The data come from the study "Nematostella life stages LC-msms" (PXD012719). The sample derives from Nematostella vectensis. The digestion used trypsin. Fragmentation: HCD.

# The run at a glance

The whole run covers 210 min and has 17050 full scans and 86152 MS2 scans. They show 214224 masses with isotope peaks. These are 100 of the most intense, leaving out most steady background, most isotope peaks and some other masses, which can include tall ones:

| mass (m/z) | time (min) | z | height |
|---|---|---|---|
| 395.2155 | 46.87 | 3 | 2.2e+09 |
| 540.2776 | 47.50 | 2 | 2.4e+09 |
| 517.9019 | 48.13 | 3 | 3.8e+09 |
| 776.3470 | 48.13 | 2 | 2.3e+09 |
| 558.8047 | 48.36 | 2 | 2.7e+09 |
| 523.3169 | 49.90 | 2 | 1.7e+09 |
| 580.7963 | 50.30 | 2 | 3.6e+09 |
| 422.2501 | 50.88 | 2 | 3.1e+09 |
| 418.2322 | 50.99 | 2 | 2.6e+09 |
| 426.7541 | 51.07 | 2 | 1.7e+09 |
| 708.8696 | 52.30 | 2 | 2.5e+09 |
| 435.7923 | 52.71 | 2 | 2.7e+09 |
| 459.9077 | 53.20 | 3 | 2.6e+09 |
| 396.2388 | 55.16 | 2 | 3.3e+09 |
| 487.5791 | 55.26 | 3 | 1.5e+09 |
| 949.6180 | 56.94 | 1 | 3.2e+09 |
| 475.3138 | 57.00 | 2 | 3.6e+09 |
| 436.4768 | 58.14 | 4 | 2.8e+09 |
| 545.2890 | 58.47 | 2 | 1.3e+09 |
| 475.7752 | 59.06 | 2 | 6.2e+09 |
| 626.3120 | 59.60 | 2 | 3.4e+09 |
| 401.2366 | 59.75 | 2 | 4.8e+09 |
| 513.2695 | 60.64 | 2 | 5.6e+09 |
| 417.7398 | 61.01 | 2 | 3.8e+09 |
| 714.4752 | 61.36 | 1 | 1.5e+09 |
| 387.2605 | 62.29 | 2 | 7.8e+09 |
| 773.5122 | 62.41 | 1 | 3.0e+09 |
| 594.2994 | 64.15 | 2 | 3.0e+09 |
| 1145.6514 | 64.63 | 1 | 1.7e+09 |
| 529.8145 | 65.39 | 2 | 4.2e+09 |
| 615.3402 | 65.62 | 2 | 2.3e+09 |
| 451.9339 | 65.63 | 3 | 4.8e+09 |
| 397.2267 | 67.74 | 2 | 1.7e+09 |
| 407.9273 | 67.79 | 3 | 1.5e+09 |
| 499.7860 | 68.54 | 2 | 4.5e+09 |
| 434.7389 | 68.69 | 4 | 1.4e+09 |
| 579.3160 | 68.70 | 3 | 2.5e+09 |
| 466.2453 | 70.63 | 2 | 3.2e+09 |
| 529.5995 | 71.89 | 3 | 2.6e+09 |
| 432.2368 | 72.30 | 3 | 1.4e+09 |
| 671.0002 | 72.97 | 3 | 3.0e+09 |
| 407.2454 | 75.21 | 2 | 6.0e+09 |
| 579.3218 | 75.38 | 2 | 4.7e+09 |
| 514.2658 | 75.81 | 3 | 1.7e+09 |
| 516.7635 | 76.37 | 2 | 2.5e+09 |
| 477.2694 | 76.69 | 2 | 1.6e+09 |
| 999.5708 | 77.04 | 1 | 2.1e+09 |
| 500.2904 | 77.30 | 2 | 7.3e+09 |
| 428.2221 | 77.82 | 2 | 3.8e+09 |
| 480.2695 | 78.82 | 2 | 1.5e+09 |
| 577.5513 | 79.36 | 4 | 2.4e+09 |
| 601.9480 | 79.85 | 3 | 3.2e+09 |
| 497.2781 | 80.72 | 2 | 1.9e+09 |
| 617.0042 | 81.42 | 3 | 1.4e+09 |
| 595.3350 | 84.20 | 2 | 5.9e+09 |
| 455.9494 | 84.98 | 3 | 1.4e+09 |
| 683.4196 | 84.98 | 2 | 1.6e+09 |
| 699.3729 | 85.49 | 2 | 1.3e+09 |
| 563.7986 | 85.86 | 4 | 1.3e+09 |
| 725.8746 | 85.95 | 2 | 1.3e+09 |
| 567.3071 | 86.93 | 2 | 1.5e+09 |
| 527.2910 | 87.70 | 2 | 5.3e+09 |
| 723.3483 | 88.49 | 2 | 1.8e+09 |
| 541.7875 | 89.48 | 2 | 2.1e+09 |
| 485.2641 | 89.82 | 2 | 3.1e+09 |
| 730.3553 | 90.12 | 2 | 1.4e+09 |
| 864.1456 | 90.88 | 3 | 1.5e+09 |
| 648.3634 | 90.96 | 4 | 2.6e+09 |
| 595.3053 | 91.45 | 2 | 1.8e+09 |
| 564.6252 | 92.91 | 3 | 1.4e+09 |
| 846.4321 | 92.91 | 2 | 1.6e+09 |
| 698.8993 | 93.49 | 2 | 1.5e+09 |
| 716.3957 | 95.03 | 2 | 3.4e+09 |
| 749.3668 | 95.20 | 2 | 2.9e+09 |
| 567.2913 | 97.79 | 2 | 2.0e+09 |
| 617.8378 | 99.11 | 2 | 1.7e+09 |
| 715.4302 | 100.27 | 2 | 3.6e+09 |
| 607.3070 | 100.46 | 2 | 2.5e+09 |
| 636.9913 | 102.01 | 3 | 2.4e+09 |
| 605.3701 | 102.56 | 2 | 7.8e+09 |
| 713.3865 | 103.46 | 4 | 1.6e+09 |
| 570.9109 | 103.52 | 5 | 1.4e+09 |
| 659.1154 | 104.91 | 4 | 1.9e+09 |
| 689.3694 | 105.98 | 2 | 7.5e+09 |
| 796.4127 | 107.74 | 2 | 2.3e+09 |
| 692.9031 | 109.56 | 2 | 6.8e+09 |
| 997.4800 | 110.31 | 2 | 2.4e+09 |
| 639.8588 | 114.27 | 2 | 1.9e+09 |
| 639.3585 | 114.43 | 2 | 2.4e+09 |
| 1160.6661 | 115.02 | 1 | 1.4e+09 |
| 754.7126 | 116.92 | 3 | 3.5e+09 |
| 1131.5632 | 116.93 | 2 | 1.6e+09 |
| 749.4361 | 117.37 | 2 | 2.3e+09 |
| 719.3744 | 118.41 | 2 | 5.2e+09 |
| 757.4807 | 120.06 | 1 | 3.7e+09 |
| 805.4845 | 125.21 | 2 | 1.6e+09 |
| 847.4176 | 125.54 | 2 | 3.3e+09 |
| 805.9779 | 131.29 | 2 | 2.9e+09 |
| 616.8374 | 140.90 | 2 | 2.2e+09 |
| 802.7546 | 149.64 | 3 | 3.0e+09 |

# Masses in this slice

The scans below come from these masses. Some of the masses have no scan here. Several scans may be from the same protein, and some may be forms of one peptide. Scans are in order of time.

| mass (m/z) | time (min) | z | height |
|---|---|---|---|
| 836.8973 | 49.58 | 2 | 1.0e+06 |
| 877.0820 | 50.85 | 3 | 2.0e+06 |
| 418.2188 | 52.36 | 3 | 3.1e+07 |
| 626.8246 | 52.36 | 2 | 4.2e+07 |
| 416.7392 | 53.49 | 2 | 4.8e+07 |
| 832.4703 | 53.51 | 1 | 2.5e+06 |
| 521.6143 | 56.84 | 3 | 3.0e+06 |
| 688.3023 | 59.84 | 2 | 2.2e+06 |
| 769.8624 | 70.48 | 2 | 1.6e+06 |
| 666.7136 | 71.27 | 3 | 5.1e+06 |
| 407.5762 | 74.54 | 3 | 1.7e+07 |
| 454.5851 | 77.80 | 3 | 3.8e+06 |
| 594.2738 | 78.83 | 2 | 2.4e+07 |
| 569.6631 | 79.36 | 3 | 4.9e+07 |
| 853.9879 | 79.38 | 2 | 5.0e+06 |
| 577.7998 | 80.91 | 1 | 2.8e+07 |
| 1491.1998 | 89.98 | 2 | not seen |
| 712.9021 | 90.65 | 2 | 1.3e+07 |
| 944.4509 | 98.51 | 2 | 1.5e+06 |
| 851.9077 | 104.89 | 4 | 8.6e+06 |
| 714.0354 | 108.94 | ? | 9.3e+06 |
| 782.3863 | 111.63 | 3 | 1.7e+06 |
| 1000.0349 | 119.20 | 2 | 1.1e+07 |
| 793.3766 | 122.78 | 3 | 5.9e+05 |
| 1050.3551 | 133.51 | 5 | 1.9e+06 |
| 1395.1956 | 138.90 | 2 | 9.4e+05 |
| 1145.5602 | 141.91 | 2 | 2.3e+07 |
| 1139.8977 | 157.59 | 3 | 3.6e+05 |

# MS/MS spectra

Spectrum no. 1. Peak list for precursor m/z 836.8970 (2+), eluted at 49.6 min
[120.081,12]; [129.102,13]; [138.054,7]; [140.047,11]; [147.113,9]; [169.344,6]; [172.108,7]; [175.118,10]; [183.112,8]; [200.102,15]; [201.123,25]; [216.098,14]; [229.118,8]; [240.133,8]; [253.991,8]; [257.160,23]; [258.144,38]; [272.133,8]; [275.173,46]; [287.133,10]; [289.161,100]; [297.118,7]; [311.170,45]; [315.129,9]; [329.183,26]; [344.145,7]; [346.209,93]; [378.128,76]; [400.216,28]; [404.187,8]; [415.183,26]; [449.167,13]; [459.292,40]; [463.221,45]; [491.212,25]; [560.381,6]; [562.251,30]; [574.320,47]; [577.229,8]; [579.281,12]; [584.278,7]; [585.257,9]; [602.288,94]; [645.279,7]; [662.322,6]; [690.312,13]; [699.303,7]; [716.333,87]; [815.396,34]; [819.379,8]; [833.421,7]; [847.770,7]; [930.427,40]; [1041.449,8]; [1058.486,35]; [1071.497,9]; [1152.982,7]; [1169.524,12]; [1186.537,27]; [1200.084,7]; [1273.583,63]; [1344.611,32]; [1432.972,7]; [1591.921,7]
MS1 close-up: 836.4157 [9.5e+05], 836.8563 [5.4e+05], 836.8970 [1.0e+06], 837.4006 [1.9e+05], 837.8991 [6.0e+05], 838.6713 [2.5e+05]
Peak labels: [(175.118, "y1"), (289.161, "y2"), (404.187, "y3"), (602.288, "y5"), (716.333, "y6"), (815.396, "y7"), (930.427, "y8"), (1058.486, "y9"), (1186.537, "y10"), (1273.583, "y11"), (1344.611, "y12"), (201.123, "b2"), (329.183, "b3"), (400.216, "b4"), (1071.497, "b10"), (272.133, "y2-17"), (584.278, "y5-18"), (585.257, "y5-17"), (699.303, "y6-17"), (1041.449, "y9-17"), (1169.524, "y10-17"), (183.112, "b2-18"), (311.170, "b3-18"), (172.108, "QA-28 internal"), (200.102, "QA internal"), (216.098, "SQ internal"), (287.133, "SQA internal")]
Best match: LSQASQQDVNPTDNR, probability 99%
Protein: C2H2-type domain-containing protein (NEMVEDRAFT_v1g201344, A7RS72)

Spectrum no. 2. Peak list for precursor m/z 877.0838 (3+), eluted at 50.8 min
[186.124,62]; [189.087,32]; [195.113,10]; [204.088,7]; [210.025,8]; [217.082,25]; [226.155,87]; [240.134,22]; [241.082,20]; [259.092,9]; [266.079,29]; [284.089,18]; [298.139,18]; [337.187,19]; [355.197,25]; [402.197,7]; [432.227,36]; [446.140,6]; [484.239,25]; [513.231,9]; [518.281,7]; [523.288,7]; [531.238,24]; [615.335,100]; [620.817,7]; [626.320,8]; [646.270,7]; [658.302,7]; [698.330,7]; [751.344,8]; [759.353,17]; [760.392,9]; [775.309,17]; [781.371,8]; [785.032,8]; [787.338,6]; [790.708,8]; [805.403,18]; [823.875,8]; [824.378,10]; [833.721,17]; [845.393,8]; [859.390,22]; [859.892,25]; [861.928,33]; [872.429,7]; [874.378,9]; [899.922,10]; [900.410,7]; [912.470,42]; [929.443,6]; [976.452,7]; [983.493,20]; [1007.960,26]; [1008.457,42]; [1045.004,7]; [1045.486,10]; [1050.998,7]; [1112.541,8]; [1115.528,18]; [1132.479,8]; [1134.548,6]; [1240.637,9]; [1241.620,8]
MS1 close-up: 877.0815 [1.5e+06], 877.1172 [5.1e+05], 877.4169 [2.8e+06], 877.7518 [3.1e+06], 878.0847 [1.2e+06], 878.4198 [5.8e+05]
Peak labels: none made
Best match: unidentified

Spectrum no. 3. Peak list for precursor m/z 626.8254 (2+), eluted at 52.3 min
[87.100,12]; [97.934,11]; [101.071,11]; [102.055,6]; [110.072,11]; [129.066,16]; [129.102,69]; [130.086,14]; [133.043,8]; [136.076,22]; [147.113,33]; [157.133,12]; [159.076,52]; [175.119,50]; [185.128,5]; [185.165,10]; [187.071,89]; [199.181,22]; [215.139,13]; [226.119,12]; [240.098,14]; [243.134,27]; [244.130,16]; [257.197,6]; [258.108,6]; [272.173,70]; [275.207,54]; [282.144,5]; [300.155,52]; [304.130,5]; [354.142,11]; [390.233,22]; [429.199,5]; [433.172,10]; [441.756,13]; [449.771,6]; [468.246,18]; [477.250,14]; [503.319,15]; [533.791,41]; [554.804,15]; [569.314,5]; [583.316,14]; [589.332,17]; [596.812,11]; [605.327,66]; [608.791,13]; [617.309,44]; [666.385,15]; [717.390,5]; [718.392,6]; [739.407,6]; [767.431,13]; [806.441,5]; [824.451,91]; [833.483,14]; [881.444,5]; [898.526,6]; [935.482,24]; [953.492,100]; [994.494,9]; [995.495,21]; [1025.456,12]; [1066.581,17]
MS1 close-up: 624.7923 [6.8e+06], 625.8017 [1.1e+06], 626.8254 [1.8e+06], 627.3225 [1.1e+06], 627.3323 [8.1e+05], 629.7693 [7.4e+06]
Peak labels: [(147.113, "y1"), (275.207, "y2"), (390.233, "y3"), (503.319, "y4"), (666.385, "y5"), (767.431, "y6"), (824.451, "y7"), (953.492, "y8"), (477.250, "y8^2"), (1066.581, "y9"), (533.791, "y9^2"), (569.314, "y10^2"), (187.071, "b2"), (300.155, "b3"), (429.199, "b4"), (129.102, "y1-18"), (130.086, "y1-17"), (257.197, "y2-18"), (806.441, "y7-18"), (935.482, "y8-18"), (468.246, "y8-18^2"), (282.144, "b3-18"), (159.076, "a2"), (157.133, "AI-28 internal"), (185.128, "AI internal"), (215.139, "IE-28 internal"), (243.134, "IE internal"), (244.130, "DK internal"), (102.055, "E immonium"), (136.076, "Y immonium")]
Best match: DAIEGTYIDKK, probability 99%
Protein: Small ribosomal subunit protein uS17 (NEMVEDRAFT_v1g239074, A7RL80)

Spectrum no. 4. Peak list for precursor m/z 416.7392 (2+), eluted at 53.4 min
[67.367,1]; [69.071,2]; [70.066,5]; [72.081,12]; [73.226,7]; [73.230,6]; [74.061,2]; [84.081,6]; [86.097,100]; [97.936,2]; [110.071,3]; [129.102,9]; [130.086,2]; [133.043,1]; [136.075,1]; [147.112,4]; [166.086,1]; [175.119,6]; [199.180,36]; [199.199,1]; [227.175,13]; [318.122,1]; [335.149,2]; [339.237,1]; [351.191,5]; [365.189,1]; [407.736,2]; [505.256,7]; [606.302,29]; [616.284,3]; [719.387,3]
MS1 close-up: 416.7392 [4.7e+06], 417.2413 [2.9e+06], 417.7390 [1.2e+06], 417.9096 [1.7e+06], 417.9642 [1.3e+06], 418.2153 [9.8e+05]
Peak labels: [(175.119, "y1"), (335.149, "y2"), (505.256, "y4"), (606.302, "y5"), (719.387, "y6"), (227.175, "b2"), (318.122, "y2-17"), (351.191, "y6-18^2"), (199.180, "a2"), (407.736, "prec-18^2"), (74.061, "T immonium"), (86.097, "L/I immonium"), (133.043, "C(cam) immonium")]
Best match: ILTGIC(+57.02)R, probability 99%
Protein: Small ribosomal subunit protein uS17 (NEMVEDRAFT_v1g239074, A7RL80)

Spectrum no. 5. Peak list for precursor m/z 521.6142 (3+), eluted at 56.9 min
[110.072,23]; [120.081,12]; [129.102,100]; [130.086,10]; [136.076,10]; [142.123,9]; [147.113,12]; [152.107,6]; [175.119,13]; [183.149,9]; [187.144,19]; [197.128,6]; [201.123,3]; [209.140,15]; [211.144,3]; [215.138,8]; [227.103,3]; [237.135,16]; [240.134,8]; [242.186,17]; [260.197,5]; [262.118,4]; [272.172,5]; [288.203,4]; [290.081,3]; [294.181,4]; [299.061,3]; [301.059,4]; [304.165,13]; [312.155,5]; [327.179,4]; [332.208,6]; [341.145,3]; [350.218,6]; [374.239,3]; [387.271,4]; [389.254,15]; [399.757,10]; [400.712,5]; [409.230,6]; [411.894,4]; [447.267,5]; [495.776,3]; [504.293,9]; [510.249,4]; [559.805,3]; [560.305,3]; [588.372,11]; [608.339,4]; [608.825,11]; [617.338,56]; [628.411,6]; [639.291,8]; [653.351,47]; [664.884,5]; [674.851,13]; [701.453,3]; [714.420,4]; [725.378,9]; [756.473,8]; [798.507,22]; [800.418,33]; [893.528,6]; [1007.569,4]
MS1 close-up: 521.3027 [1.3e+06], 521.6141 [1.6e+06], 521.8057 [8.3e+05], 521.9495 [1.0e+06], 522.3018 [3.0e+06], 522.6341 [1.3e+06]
Peak labels: [(175.119, "y1"), (288.203, "y2"), (387.271, "y3"), (628.411, "y5"), (756.473, "y6"), (893.528, "y7"), (447.267, "y7^2"), (1007.569, "y8"), (504.293, "y8^2"), (617.338, "y10^2"), (411.894, "y10^3"), (674.851, "y11^2"), (725.378, "y12^2"), (215.138, "b2"), (495.776, "y8-17^2"), (559.805, "y9-18^2"), (560.305, "y9-17^2"), (608.339, "y10-18^2"), (608.825, "y10-17^2"), (197.128, "b2-18"), (312.155, "b3-18"), (187.144, "a2"), (341.145, "PEN internal"), (110.072, "H immonium")]
Best match: LTDPENHQQLVLR, probability 99%
Protein: trimethyllysine dioxygenase (NEMVEDRAFT_v1g208460, A7S8L4)
Probable co-eluting peptide: HVIC(+57.02)EKPITLNLK (3+), giving y1 147.113, b2 237.135, y2 260.197, b3 350.218, y3 374.239, b4 510.249, y5 588.372, b5 639.291, y6 701.453, y7 798.507

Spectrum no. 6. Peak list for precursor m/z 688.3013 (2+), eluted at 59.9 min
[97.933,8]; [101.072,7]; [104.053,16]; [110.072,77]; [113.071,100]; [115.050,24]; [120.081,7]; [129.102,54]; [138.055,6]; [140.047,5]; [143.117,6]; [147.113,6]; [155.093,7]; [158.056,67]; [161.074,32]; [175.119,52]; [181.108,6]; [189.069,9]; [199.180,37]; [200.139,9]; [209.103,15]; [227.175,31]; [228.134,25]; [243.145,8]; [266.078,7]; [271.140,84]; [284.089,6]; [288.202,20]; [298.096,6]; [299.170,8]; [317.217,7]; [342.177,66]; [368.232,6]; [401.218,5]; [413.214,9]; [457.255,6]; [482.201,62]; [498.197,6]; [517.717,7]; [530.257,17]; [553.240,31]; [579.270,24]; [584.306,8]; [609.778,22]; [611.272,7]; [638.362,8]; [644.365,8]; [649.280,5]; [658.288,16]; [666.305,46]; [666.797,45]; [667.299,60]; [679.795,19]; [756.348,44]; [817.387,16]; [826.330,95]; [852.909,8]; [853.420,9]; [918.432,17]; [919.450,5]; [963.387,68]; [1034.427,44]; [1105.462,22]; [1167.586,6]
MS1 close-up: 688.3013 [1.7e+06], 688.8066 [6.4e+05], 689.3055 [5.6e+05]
Peak labels: [(175.119, "y1"), (579.270, "y4"), (666.305, "y5"), (826.330, "y6"), (963.387, "y7"), (482.201, "y7^2"), (1034.427, "y8"), (517.717, "y8^2"), (1105.462, "y9"), (553.240, "y9^2"), (609.778, "y10^2"), (158.056, "b1"), (271.140, "b2"), (342.177, "b3"), (413.214, "b4"), (649.280, "y5-17"), (243.145, "a2"), (679.795, "prec-17^2"), (181.108, "AH-28 internal"), (209.103, "AH internal"), (298.096, "HC(+57.02) internal"), (110.072, "H immonium"), (120.081, "F immonium")]
Best match: (+43.01)-NLAAHC(+57.02)SPC(+57.02)FR, probability 90%
Protein: Small ribosomal subunit protein uS17 (NEMVEDRAFT_v1g239074, A7RL80)

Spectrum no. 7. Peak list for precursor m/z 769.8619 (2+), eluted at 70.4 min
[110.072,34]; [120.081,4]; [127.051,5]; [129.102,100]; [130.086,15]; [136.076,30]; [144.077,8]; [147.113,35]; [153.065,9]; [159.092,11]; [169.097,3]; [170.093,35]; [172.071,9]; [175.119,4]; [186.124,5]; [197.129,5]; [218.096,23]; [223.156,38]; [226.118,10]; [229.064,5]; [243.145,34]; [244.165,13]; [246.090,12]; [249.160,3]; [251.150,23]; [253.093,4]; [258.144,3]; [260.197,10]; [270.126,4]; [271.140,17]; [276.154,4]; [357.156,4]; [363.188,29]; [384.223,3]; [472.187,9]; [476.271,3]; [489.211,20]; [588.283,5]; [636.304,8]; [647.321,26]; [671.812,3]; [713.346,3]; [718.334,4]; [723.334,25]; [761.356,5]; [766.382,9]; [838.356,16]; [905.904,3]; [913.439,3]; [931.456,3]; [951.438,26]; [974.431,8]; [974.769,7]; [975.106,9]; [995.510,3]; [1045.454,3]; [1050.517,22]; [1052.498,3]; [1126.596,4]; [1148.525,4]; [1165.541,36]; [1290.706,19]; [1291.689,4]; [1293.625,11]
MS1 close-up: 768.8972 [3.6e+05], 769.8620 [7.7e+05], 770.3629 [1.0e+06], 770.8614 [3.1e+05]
Peak labels: [(147.113, "y1"), (276.154, "y2"), (363.188, "y3"), (476.271, "y4"), (636.304, "y5"), (723.334, "y6"), (838.356, "y7"), (951.438, "y8"), (1050.517, "y9"), (1165.541, "y10"), (1293.625, "y11"), (647.321, "y11^2"), (246.090, "b2"), (489.211, "b4"), (588.283, "b5"), (129.102, "y1-18"), (130.086, "y1-17"), (258.144, "y2-18"), (1148.525, "y10-17"), (229.064, "b2-17"), (357.156, "b3-17"), (472.187, "b4-17"), (1045.454, "b9-18"), (218.096, "a2"), (761.356, "prec-17^2")]
Best match: NMKDVLDSC(+57.02)ISEK, probability 99%
Protein: C2H2-type domain-containing protein (NEMVEDRAFT_v1g201344, A7RS72)

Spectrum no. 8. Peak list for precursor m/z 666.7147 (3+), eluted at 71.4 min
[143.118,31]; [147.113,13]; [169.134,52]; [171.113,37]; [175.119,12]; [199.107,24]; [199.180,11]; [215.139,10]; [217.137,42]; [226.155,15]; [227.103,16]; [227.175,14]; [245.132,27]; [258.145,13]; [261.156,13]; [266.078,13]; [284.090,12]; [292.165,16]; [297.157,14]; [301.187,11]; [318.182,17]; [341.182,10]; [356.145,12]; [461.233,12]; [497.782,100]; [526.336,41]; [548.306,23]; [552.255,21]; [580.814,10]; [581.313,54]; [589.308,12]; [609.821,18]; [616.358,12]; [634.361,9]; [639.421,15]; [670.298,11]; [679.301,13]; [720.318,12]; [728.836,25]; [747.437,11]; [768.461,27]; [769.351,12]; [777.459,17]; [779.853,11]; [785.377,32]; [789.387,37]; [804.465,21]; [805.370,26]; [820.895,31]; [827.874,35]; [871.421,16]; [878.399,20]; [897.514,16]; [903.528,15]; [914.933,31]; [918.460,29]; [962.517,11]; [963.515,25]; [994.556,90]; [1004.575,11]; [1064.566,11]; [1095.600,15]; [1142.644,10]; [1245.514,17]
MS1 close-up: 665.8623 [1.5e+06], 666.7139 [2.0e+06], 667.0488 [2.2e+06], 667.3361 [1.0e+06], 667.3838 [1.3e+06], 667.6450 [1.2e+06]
Peak labels: [(147.113, "y1"), (301.187, "y3"), (526.336, "y5"), (639.421, "y6"), (768.461, "y7"), (897.514, "y8"), (994.556, "y9"), (497.782, "y9^2"), (1095.600, "y10"), (548.306, "y10^2"), (292.165, "b2"), (634.361, "b5"), (747.437, "b6"), (804.465, "b7"), (903.528, "b8"), (1004.575, "b9"), (226.155, "y2-18"), (258.145, "GVT internal"), (356.145, "PEE internal")]
Best match: YKQTLLGVTPEELPKGPK, probability 99%
Protein: Rho GDP-dissociation inhibitor 3 (NEMVEDRAFT_v1g170702, A7SHH6)

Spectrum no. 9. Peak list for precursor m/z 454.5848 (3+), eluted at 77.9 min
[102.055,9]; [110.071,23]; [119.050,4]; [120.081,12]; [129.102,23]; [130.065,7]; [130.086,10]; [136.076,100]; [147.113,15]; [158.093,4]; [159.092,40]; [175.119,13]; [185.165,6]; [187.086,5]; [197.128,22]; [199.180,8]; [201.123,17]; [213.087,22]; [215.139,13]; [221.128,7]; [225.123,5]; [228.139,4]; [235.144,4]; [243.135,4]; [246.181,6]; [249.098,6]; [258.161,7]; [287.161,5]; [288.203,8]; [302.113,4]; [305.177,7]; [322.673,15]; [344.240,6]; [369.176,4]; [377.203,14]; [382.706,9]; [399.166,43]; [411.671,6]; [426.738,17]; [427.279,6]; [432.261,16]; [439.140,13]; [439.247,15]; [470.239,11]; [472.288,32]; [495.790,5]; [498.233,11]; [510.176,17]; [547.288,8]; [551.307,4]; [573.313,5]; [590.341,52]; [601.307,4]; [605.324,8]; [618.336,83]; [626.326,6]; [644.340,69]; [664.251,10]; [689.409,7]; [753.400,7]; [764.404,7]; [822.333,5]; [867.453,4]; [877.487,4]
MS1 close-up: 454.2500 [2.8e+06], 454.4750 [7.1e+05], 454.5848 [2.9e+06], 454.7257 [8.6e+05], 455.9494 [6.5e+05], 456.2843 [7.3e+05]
Peak labels: [(147.113, "y1"), (246.181, "y2"), (432.261, "y3"), (547.288, "y4"), (644.340, "y5"), (322.673, "y5^2"), (228.139, "b4^2"), (618.336, "b5"), (129.102, "y1-18"), (130.086, "y1-17"), (626.326, "y5-18"), (601.307, "b5-17"), (590.341, "a5"), (399.166, "PDW internal"), (498.233, "VPDW internal"), (136.076, "Y immonium"), (159.092, "W immonium")]
Best match: RIGQYVPDWVK via the M+1 peak, probability 90%
Protein: ATP synthase subunit d, mitochondrial (NEMVEDRAFT_v1g191692, A7SNG9)

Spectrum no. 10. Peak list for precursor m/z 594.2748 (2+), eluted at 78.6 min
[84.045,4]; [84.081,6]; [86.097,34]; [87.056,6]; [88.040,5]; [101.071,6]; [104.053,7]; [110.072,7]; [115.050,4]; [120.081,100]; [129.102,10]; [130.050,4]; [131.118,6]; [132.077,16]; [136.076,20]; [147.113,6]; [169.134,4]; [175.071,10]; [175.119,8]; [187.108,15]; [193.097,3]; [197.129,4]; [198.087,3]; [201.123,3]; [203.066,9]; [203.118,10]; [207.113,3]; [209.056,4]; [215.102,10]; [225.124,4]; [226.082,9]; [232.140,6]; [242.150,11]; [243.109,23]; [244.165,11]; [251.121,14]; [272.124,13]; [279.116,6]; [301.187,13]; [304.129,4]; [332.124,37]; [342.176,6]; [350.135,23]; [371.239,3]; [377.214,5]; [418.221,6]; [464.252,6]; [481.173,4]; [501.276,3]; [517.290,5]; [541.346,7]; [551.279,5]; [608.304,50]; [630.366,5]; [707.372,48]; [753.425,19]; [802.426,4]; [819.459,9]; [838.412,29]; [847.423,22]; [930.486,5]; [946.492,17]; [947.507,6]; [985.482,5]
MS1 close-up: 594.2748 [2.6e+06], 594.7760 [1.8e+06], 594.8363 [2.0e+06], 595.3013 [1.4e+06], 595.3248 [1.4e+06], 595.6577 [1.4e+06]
Peak labels: [(147.113, "y1"), (244.165, "y2"), (301.187, "y3"), (464.252, "y4"), (551.279, "y5"), (608.304, "y6"), (707.372, "y7"), (838.412, "y8"), (985.482, "y9"), (203.066, "b2"), (350.135, "b3"), (481.173, "b4"), (129.102, "y1-18"), (332.124, "b3-18"), (88.040, "a1"), (175.071, "a2"), (251.121, "FM-28 internal"), (279.116, "FM internal"), (84.081, "K-17 immonium"), (104.053, "M immonium"), (120.081, "F immonium"), (136.076, "Y immonium")]
Best match: DSFMVGSYGPK, probability 99%
Protein: Rho GDP-dissociation inhibitor 3 (NEMVEDRAFT_v1g170702, A7SHH6)

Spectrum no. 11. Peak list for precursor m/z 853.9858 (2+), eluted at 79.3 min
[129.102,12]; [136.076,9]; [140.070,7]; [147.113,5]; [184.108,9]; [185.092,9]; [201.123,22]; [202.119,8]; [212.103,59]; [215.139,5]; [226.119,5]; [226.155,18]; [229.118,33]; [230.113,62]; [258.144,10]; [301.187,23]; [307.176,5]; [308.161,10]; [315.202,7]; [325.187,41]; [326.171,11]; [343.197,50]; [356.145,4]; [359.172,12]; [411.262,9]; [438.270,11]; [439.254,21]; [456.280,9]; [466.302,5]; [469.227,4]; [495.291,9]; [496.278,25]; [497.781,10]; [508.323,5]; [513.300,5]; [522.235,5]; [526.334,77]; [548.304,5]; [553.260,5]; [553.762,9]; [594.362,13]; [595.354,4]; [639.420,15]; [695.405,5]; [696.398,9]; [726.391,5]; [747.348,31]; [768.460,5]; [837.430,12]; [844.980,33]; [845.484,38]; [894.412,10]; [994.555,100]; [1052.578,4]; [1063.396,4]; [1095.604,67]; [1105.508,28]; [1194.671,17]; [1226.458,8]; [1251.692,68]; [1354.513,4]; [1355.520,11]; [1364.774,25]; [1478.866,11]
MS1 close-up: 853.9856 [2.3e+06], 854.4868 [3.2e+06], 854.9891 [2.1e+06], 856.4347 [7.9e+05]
Relative to scan 8, the neutral mass is about 291.17 Da lighter. Shared peaks include that scan's y3, y5, y6, y7, y9, y9^2, y10 and y10^2. Moved by the same mass: scan 8's b5 to 343.197 (b3 here), b6 to 456.280 (b4 here), b7 to 513.300 (b5 here).
Peak labels: [(147.113, "y1"), (301.187, "y3"), (526.334, "y5"), (639.420, "y6"), (768.460, "y7"), (994.555, "y9"), (497.781, "y9^2"), (1095.604, "y10"), (548.304, "y10^2"), (1194.671, "y11"), (1251.692, "y12"), (1364.774, "y13"), (230.113, "b2"), (343.197, "b3"), (456.280, "b4"), (513.300, "b5"), (129.102, "y1-18"), (226.155, "y2-18"), (212.103, "b2-18"), (325.187, "b3-18"), (326.171, "b3-17"), (438.270, "b4-18"), (439.254, "b4-17"), (495.291, "b5-18"), (496.278, "b5-17"), (594.362, "b6-18"), (695.405, "b7-18"), (696.398, "b7-17"), (202.119, "a2"), (315.202, "a3"), (844.980, "prec-18^2"), (201.123, "VT internal"), (215.139, "TL internal"), (258.144, "GVT internal"), (356.145, "PEE internal"), (469.227, "PEEL internal"), (845.484, "prec-18^2 isotope")]
Best match: QTLLGVTPEELPKGPK, probability 99%
Protein: Rho GDP-dissociation inhibitor 3 (NEMVEDRAFT_v1g170702, A7SHH6)

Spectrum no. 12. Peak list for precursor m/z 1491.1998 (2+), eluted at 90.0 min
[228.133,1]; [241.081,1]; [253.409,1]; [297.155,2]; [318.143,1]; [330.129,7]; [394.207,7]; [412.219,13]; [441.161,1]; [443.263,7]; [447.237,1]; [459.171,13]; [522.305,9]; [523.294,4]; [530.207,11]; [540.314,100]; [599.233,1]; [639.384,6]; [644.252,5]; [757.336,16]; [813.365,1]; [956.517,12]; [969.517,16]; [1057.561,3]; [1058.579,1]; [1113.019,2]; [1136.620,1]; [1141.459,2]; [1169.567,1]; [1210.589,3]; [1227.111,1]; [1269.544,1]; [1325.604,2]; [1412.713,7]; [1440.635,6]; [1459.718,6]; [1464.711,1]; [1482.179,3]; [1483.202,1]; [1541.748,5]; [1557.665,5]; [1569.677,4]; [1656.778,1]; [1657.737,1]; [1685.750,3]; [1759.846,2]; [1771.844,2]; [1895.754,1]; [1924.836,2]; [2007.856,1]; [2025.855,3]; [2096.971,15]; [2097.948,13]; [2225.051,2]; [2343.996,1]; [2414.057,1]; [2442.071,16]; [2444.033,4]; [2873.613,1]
Peak labels: [(443.263, "y4"), (540.314, "y5"), (639.384, "y6"), (956.517, "y9"), (1057.561, "y10"), (1412.713, "y13"), (1541.748, "y14"), (1656.778, "y15"), (2096.971, "y19"), (2225.051, "y20"), (1113.019, "y20^2"), (1169.567, "y21^2"), (330.129, "b3"), (459.171, "b4"), (530.207, "b5"), (644.252, "b6"), (757.336, "b7"), (1210.589, "b11"), (1325.604, "b12"), (1440.635, "b13"), (1569.677, "b14"), (1924.836, "b17"), (2025.855, "b18"), (2442.071, "b22"), (523.294, "y5-17"), (241.081, "b2-18"), (441.161, "b4-18"), (2007.856, "b18-18"), (1482.179, "prec-18^2"), (228.133, "NL internal"), (297.155, "PAQ internal"), (318.143, "PGY internal"), (394.207, "PPAQ internal")]
Best match: (+42.01)-SEAEANLKPLDDDEPEETPGYVPPAQK, probability 99%
Protein: Rho GDP-dissociation inhibitor 3 (NEMVEDRAFT_v1g170702, A7SHH6)

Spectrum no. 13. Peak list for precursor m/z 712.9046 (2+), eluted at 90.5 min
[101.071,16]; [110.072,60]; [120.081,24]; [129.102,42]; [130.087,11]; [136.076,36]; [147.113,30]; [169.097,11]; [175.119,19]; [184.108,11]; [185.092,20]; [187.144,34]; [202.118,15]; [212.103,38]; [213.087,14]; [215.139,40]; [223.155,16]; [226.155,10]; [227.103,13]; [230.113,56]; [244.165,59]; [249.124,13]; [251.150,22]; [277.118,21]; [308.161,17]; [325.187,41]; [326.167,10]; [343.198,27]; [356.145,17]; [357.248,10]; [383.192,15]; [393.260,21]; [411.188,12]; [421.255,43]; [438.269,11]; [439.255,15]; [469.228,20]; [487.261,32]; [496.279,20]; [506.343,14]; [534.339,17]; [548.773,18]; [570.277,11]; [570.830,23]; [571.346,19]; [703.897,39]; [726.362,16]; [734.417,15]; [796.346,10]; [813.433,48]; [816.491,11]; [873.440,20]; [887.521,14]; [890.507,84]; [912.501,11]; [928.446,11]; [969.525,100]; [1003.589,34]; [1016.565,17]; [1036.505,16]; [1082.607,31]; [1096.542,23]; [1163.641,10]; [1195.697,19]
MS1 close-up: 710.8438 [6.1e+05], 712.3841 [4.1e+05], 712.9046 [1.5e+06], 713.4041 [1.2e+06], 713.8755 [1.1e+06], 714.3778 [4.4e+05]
Against scan 11, the neutral mass is about 282.16 Da lighter. Shared peaks include scan 11's b2, b3 and y1. Shifted by that mass: scan 11's y5 to 244.165 (y2 here), y6 to 357.248 (y3 here), y10 to 813.433 (y7 here), y11 to 912.501 (y8 here), y12 to 969.525 (y9 here).
Peak labels: [(147.113, "y1"), (244.165, "y2"), (357.248, "y3"), (813.433, "y7"), (912.501, "y8"), (969.525, "y9"), (1082.607, "y10"), (1195.697, "y11"), (230.113, "b2"), (343.198, "b3"), (129.102, "y1-18"), (130.087, "y1-17"), (226.155, "y2-18"), (212.103, "b2-18"), (213.087, "b2-17"), (325.187, "b3-18"), (438.269, "b4-18"), (439.255, "b4-17"), (496.279, "b5-17"), (101.071, "a1"), (202.118, "a2"), (703.897, "prec-18^2"), (187.144, "TL-28 internal"), (215.139, "TL internal"), (227.103, "PE internal"), (356.145, "PEE internal"), (469.228, "PEEL internal")]
Best match: QTLLGVTPEELPK, probability 99%
Protein: Rho GDP-dissociation inhibitor 3 (NEMVEDRAFT_v1g170702, A7SHH6)

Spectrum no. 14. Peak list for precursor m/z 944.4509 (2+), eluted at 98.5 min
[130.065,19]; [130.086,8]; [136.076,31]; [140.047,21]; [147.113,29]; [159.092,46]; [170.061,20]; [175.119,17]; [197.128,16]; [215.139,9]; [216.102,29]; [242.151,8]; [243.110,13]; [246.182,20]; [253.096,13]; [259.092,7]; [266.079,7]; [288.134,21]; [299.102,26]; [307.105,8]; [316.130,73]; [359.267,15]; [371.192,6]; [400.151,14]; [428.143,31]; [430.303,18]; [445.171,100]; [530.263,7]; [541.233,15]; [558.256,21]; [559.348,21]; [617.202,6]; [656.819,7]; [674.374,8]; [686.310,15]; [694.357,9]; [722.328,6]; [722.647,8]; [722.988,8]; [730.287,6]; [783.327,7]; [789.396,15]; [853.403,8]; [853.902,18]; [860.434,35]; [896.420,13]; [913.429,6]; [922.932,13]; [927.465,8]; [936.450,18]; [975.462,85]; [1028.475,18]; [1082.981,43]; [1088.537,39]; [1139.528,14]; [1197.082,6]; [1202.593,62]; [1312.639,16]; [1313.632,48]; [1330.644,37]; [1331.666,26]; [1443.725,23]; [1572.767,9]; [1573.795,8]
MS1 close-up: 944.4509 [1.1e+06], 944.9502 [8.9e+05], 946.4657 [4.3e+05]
Peak labels: [(147.113, "y1"), (246.182, "y2"), (359.267, "y3"), (430.303, "y4"), (559.348, "y5"), (674.374, "y6"), (789.396, "y7"), (860.434, "y8"), (975.462, "y9"), (1088.537, "y10"), (1202.593, "y11"), (1330.644, "y12"), (1443.725, "y13"), (1572.767, "y14"), (316.130, "b2"), (445.171, "b3"), (558.256, "b4"), (686.310, "b5"), (913.429, "b7"), (1028.475, "b8"), (130.086, "y1-17"), (1312.639, "y12-18"), (1313.632, "y12-17"), (656.819, "y12-18^2"), (783.327, "b6-17"), (896.420, "b7-17"), (288.134, "a2"), (530.263, "a4"), (242.151, "IQ internal"), (243.110, "QN internal"), (259.092, "EE internal"), (371.192, "EIQ internal"), (159.092, "W immonium")]
Best match: WEEIQNLDADDEALVK, probability 99%
Protein: Rho GDP-dissociation inhibitor 3 (NEMVEDRAFT_v1g170702, A7SHH6)

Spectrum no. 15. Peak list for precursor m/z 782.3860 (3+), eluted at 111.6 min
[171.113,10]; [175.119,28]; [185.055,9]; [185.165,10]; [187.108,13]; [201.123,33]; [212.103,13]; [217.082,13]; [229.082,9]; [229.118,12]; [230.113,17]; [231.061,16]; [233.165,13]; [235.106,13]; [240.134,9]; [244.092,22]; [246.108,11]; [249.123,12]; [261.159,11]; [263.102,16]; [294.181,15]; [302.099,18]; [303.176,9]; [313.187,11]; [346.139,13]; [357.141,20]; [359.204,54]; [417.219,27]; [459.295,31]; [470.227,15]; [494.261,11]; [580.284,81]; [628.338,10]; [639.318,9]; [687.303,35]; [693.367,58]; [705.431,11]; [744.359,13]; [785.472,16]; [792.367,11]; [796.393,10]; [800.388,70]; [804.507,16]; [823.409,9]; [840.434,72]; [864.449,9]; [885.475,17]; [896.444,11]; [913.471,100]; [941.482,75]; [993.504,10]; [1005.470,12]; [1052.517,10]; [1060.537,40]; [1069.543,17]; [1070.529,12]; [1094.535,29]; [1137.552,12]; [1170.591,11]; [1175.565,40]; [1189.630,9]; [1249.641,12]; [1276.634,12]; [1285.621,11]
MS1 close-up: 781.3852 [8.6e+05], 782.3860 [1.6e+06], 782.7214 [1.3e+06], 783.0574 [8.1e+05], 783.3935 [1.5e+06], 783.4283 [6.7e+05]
Peak labels: [(175.119, "y1"), (303.176, "y2"), (417.219, "y3"), (580.284, "y4"), (693.367, "y5"), (840.434, "y6"), (941.482, "y7"), (1069.543, "y8"), (1170.591, "y9"), (1285.621, "y10"), (687.303, "b6"), (800.388, "b7"), (913.471, "b8"), (1060.537, "b9"), (1175.565, "b10"), (823.409, "y6-17"), (1052.517, "y8-17"), (185.055, "b2-17"), (896.444, "b8-17"), (744.359, "b13-18^2"), (885.475, "a8"), (187.108, "SV internal"), (201.123, "DI-28 internal"), (212.103, "TQ-18 internal"), (217.082, "DT internal"), (229.118, "DI internal"), (230.113, "TQ internal"), (231.061, "DD internal"), (233.165, "IF-28 internal"), (235.106, "FD-28 internal"), (249.123, "TF internal"), (261.159, "IF internal"), (263.102, "FD internal")]
Best match: NSVRDDIIFDTQTFIYNQR, probability 99%
Protein: trimethyllysine dioxygenase (NEMVEDRAFT_v1g208460, A7S8L4)

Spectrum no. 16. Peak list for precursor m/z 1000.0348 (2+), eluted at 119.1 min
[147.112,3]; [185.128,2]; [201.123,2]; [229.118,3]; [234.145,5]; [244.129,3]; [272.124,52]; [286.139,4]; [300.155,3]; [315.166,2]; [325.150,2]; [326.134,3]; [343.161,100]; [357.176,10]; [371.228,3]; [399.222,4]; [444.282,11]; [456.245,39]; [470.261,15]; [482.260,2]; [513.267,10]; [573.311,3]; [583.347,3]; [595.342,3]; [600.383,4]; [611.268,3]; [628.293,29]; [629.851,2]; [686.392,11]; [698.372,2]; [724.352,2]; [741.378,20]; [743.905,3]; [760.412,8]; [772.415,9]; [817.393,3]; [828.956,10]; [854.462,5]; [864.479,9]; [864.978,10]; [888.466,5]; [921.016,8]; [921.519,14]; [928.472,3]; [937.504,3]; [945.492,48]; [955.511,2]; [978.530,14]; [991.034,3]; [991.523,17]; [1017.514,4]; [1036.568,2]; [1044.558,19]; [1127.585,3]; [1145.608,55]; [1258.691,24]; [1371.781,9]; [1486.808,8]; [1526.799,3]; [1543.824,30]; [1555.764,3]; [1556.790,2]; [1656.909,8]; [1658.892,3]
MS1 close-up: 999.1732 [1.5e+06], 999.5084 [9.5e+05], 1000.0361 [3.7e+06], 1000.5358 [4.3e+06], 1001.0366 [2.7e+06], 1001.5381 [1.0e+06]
Peak labels: [(147.112, "y1"), (234.145, "y2"), (444.282, "y4"), (600.383, "y5"), (760.412, "y6"), (888.466, "y7"), (945.492, "y8"), (1044.558, "y9"), (1145.608, "y10"), (573.311, "y10^2"), (1258.691, "y11"), (629.851, "y11^2"), (1371.781, "y12"), (686.392, "y12^2"), (1486.808, "y13"), (743.905, "y13^2"), (1543.824, "y14"), (772.415, "y14^2"), (1656.909, "y15"), (828.956, "y15^2"), (864.479, "y16^2"), (921.016, "y17^2"), (272.124, "b2"), (343.161, "b3"), (456.245, "b4"), (513.267, "b5"), (628.293, "b6"), (741.378, "b7"), (854.462, "b8"), (955.511, "b9"), (928.472, "y8-17"), (1526.799, "y14-17"), (325.150, "b3-18"), (937.504, "b9-18"), (1036.568, "b10-18"), (244.129, "a2"), (315.166, "a3"), (991.034, "prec-18^2"), (991.523, "prec-17^2"), (185.128, "IA internal"), (201.123, "TV internal"), (229.118, "DL internal"), (286.139, "LGD internal"), (357.176, "ALGD internal"), (371.228, "ITVG internal"), (399.222, "LGDL internal"), (864.978, "y16^2 isotope"), (921.519, "y17^2 isotope")]
Best match: (+43.01)-DIALGDLITVGQC(+57.02)RPLSK, probability 85%
Protein: Small ribosomal subunit protein uS17 (NEMVEDRAFT_v1g239074, A7RL80)

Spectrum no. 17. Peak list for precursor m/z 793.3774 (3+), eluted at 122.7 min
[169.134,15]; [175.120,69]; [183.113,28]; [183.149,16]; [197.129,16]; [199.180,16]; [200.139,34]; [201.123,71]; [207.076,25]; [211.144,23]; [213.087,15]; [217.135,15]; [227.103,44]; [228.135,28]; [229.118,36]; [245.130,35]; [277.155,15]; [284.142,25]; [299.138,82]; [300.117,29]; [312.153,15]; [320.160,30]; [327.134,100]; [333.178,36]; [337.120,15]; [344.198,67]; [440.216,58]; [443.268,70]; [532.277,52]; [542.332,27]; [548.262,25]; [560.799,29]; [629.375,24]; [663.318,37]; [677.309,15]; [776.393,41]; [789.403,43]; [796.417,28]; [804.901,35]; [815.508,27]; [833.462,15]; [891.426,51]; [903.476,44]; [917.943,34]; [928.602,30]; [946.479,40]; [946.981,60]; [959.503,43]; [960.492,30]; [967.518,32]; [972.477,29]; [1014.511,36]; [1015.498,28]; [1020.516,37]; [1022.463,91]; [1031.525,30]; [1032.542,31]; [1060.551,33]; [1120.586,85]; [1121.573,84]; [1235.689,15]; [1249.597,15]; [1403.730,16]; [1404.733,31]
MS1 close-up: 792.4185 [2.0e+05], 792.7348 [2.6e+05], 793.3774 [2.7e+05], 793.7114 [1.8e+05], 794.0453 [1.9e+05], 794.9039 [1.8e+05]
Peak labels: [(333.178, "y3"), (532.277, "y5"), (663.318, "y6"), (776.393, "y7"), (891.426, "y8"), (1022.463, "y9"), (1249.597, "y11"), (229.118, "b2"), (312.153, "b3-18"), (201.123, "a2")]
Best match: DLTATPINSSEQVMDLMAQGEK, probability 90%
Protein: Centromere-associated protein E (NEMVEDRAFT_v1g194682, A7SY31)

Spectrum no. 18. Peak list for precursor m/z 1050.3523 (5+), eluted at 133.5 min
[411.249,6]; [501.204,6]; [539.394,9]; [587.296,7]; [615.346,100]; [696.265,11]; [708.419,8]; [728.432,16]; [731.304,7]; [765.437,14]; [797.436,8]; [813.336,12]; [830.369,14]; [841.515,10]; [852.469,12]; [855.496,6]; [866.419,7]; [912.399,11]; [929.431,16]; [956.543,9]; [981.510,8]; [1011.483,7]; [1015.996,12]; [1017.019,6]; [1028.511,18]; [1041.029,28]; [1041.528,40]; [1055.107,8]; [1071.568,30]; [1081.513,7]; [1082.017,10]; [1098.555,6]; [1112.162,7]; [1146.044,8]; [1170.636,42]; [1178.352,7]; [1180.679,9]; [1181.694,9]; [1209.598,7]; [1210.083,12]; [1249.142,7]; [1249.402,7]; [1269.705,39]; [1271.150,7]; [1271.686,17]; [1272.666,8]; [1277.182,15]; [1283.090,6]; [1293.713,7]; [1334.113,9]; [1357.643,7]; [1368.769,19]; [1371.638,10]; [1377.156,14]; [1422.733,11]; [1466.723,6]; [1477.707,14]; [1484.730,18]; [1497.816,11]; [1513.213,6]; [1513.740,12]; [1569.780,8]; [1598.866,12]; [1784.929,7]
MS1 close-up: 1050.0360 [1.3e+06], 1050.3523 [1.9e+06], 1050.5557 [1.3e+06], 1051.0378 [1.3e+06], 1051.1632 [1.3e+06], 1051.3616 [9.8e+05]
Peak labels: none made
Best match: none found
Some peaks fit a peptide that may have been co-isolated: QGEWTEVVVDDLLPTVNGK (2+), giving y6 615.346, y7 728.432, b6 731.304, b7 830.369, y8 841.515, b8 929.431, y9 956.543, b9 1028.511, y10 1071.568, y11 1170.636, y12 1269.705, y13 1368.769, b12 1371.638, b13 1484.730, y14 1497.816, y15 1598.866

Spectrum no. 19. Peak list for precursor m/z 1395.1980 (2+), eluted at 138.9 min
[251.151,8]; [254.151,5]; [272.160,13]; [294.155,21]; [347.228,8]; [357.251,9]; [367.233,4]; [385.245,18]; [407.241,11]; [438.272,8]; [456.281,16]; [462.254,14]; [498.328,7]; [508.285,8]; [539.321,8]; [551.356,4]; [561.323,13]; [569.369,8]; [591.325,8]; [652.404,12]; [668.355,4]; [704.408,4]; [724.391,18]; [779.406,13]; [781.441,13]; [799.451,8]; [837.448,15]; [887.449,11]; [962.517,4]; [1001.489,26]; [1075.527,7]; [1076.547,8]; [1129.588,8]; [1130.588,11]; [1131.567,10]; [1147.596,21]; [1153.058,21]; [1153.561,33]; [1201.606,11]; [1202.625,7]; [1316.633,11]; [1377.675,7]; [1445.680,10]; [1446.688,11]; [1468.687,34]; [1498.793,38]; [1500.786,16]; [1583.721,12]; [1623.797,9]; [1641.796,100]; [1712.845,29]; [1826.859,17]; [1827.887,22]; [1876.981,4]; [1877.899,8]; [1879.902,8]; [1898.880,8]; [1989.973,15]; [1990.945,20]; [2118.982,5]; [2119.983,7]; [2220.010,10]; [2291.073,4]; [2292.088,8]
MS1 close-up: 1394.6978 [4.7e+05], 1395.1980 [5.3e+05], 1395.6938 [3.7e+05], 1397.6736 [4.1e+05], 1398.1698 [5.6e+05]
Peak labels: [(347.228, "y3"), (462.254, "y4"), (561.323, "y5"), (724.391, "y6"), (887.449, "y7"), (1001.489, "y8"), (1201.606, "y10"), (1316.633, "y11"), (1445.680, "y12"), (1641.796, "y14"), (1712.845, "y15"), (1826.859, "y16"), (2118.982, "y18"), (2220.010, "y19"), (2291.073, "y20"), (272.160, "b3"), (385.245, "b4"), (498.328, "b5"), (569.369, "b6"), (799.451, "b8"), (962.517, "b9"), (1076.547, "b10"), (1147.596, "b11"), (1623.797, "y14-18"), (254.151, "b3-18"), (367.233, "b4-18"), (551.356, "b6-18"), (652.404, "b7-18"), (781.441, "b8-18"), (1129.588, "b11-18"), (357.251, "a4"), (1130.588, "b11-18 isotope"), (1446.688, "y12 isotope"), (2119.983, "y18 isotope"), (2292.088, "y20 isotope")]
Best match: LTGLLATEYNAPVEDTVNYYVDSLK via the M+1 peak, probability 99%
Protein: trimethyllysine dioxygenase (NEMVEDRAFT_v1g208460, A7S8L4)

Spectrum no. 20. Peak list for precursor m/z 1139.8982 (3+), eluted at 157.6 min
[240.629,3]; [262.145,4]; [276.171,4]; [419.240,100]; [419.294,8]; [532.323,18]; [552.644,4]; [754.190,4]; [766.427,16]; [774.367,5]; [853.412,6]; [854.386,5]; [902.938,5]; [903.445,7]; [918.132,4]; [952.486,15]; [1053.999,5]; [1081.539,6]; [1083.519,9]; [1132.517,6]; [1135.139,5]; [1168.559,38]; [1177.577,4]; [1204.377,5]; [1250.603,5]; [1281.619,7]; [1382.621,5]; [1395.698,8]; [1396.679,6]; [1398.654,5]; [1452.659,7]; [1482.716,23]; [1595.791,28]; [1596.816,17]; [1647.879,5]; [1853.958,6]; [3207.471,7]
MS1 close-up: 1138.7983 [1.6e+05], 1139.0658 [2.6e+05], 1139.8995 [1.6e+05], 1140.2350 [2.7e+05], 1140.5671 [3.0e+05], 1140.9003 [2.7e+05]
Peak labels: [(419.240, "y3"), (532.323, "y4"), (766.427, "y6"), (952.486, "y8"), (1081.539, "y9"), (1168.559, "y10"), (1395.698, "y12"), (1482.716, "y13"), (1595.791, "y14"), (276.171, "b2"), (1250.603, "b11"), (1452.659, "b13"), (774.367, "b14-18^2"), (853.412, "b16-18^2"), (902.938, "b17-18^2"), (903.445, "b17-17^2")]
Best match: FKEGC(+57.02)NINSSLMALGTVISNLSEGESFIPFR, probability 90%
Protein: Centromere-associated protein E (NEMVEDRAFT_v1g194682, A7SY31)

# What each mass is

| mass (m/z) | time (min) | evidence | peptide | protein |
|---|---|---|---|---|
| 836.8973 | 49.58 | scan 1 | LSQASQQDVNPTDNR | C2H2-type domain-containing protein (A7RS72) |
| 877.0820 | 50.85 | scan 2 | not assigned | - |
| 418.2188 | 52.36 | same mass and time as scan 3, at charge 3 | DAIEGTYIDKK | Small ribosomal subunit protein uS17 (A7RL80) |
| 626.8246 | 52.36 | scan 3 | DAIEGTYIDKK | Small ribosomal subunit protein uS17 (A7RL80) |
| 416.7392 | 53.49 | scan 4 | ILTGIC(+57.02)R | Small ribosomal subunit protein uS17 (A7RL80) |
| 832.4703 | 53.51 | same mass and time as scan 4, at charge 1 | ILTGIC(+57.02)R | Small ribosomal subunit protein uS17 (A7RL80) |
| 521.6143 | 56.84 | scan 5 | LTDPENHQQLVLR | trimethyllysine dioxygenase (A7S8L4) |
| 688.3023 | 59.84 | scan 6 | (+43.01)-NLAAHC(+57.02)SPC(+57.02)FR | Small ribosomal subunit protein uS17 (A7RL80) |
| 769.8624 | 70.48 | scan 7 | NMKDVLDSC(+57.02)ISEK | C2H2-type domain-containing protein (A7RS72) |
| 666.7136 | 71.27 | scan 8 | YKQTLLGVTPEELPKGPK | Rho GDP-dissociation inhibitor 3 (A7SHH6) |
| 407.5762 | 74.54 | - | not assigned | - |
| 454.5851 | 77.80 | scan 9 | RIGQYVPDWVK via the M+1 peak | ATP synthase subunit d, mitochondrial (A7SNG9) |
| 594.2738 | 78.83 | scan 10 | DSFMVGSYGPK | Rho GDP-dissociation inhibitor 3 (A7SHH6) |
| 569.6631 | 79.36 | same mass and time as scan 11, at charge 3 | QTLLGVTPEELPKGPK | Rho GDP-dissociation inhibitor 3 (A7SHH6) |
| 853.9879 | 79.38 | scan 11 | QTLLGVTPEELPKGPK | Rho GDP-dissociation inhibitor 3 (A7SHH6) |
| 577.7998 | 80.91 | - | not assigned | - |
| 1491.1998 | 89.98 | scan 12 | (+42.01)-SEAEANLKPLDDDEPEETPGYVPPAQK | Rho GDP-dissociation inhibitor 3 (A7SHH6) |
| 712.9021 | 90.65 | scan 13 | QTLLGVTPEELPK | Rho GDP-dissociation inhibitor 3 (A7SHH6) |
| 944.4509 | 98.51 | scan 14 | WEEIQNLDADDEALVK | Rho GDP-dissociation inhibitor 3 (A7SHH6) |
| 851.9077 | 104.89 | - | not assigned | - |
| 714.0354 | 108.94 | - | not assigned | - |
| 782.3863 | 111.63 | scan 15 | NSVRDDIIFDTQTFIYNQR | trimethyllysine dioxygenase (A7S8L4) |
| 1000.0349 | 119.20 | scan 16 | (+43.01)-DIALGDLITVGQC(+57.02)RPLSK | Small ribosomal subunit protein uS17 (A7RL80) |
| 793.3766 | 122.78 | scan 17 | DLTATPINSSEQVMDLMAQGEK | Centromere-associated protein E (A7SY31) |
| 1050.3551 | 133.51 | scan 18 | not assigned | - |
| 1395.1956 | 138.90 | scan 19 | LTGLLATEYNAPVEDTVNYYVDSLK via the M+1 peak | trimethyllysine dioxygenase (A7S8L4) |
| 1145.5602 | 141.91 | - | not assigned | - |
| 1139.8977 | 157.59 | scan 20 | FKEGC(+57.02)NINSSLMALGTVISNLSEGESFIPFR | Centromere-associated protein E (A7SY31) |

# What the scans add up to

- Scans 1 and 7: 2 peptides of C2H2-type domain-containing protein (NEMVEDRAFT_v1g201344, A7RS72). These scans cover residues 1091-1103 and 1229-1243 of its 1498 residues.
- Scans 3, 4, 6 and 16: 4 peptides of Small ribosomal subunit protein uS17 (NEMVEDRAFT_v1g239074, A7RL80). These scans cover residues 47-57, 70-76 and 106-134 of its 159 residues.
- Scans 5, 15 and 19: 3 peptides of trimethyllysine dioxygenase (NEMVEDRAFT_v1g208460, A7S8L4). These scans cover residues 51-69, 230-254 and 352-364 of its 437 residues.
- Scans 8, 10, 11, 12, 13 and 14: 6 peptides of Rho GDP-dissociation inhibitor 3 (NEMVEDRAFT_v1g170702, A7SHH6). These scans cover residues 2-28, 30-63 and 143-153 of its 204 residues.
- Scans 17 and 20: 2 peptides of Centromere-associated protein E (NEMVEDRAFT_v1g194682, A7SY31). These scans cover residues 159-180 and 243-273 of its 577 residues.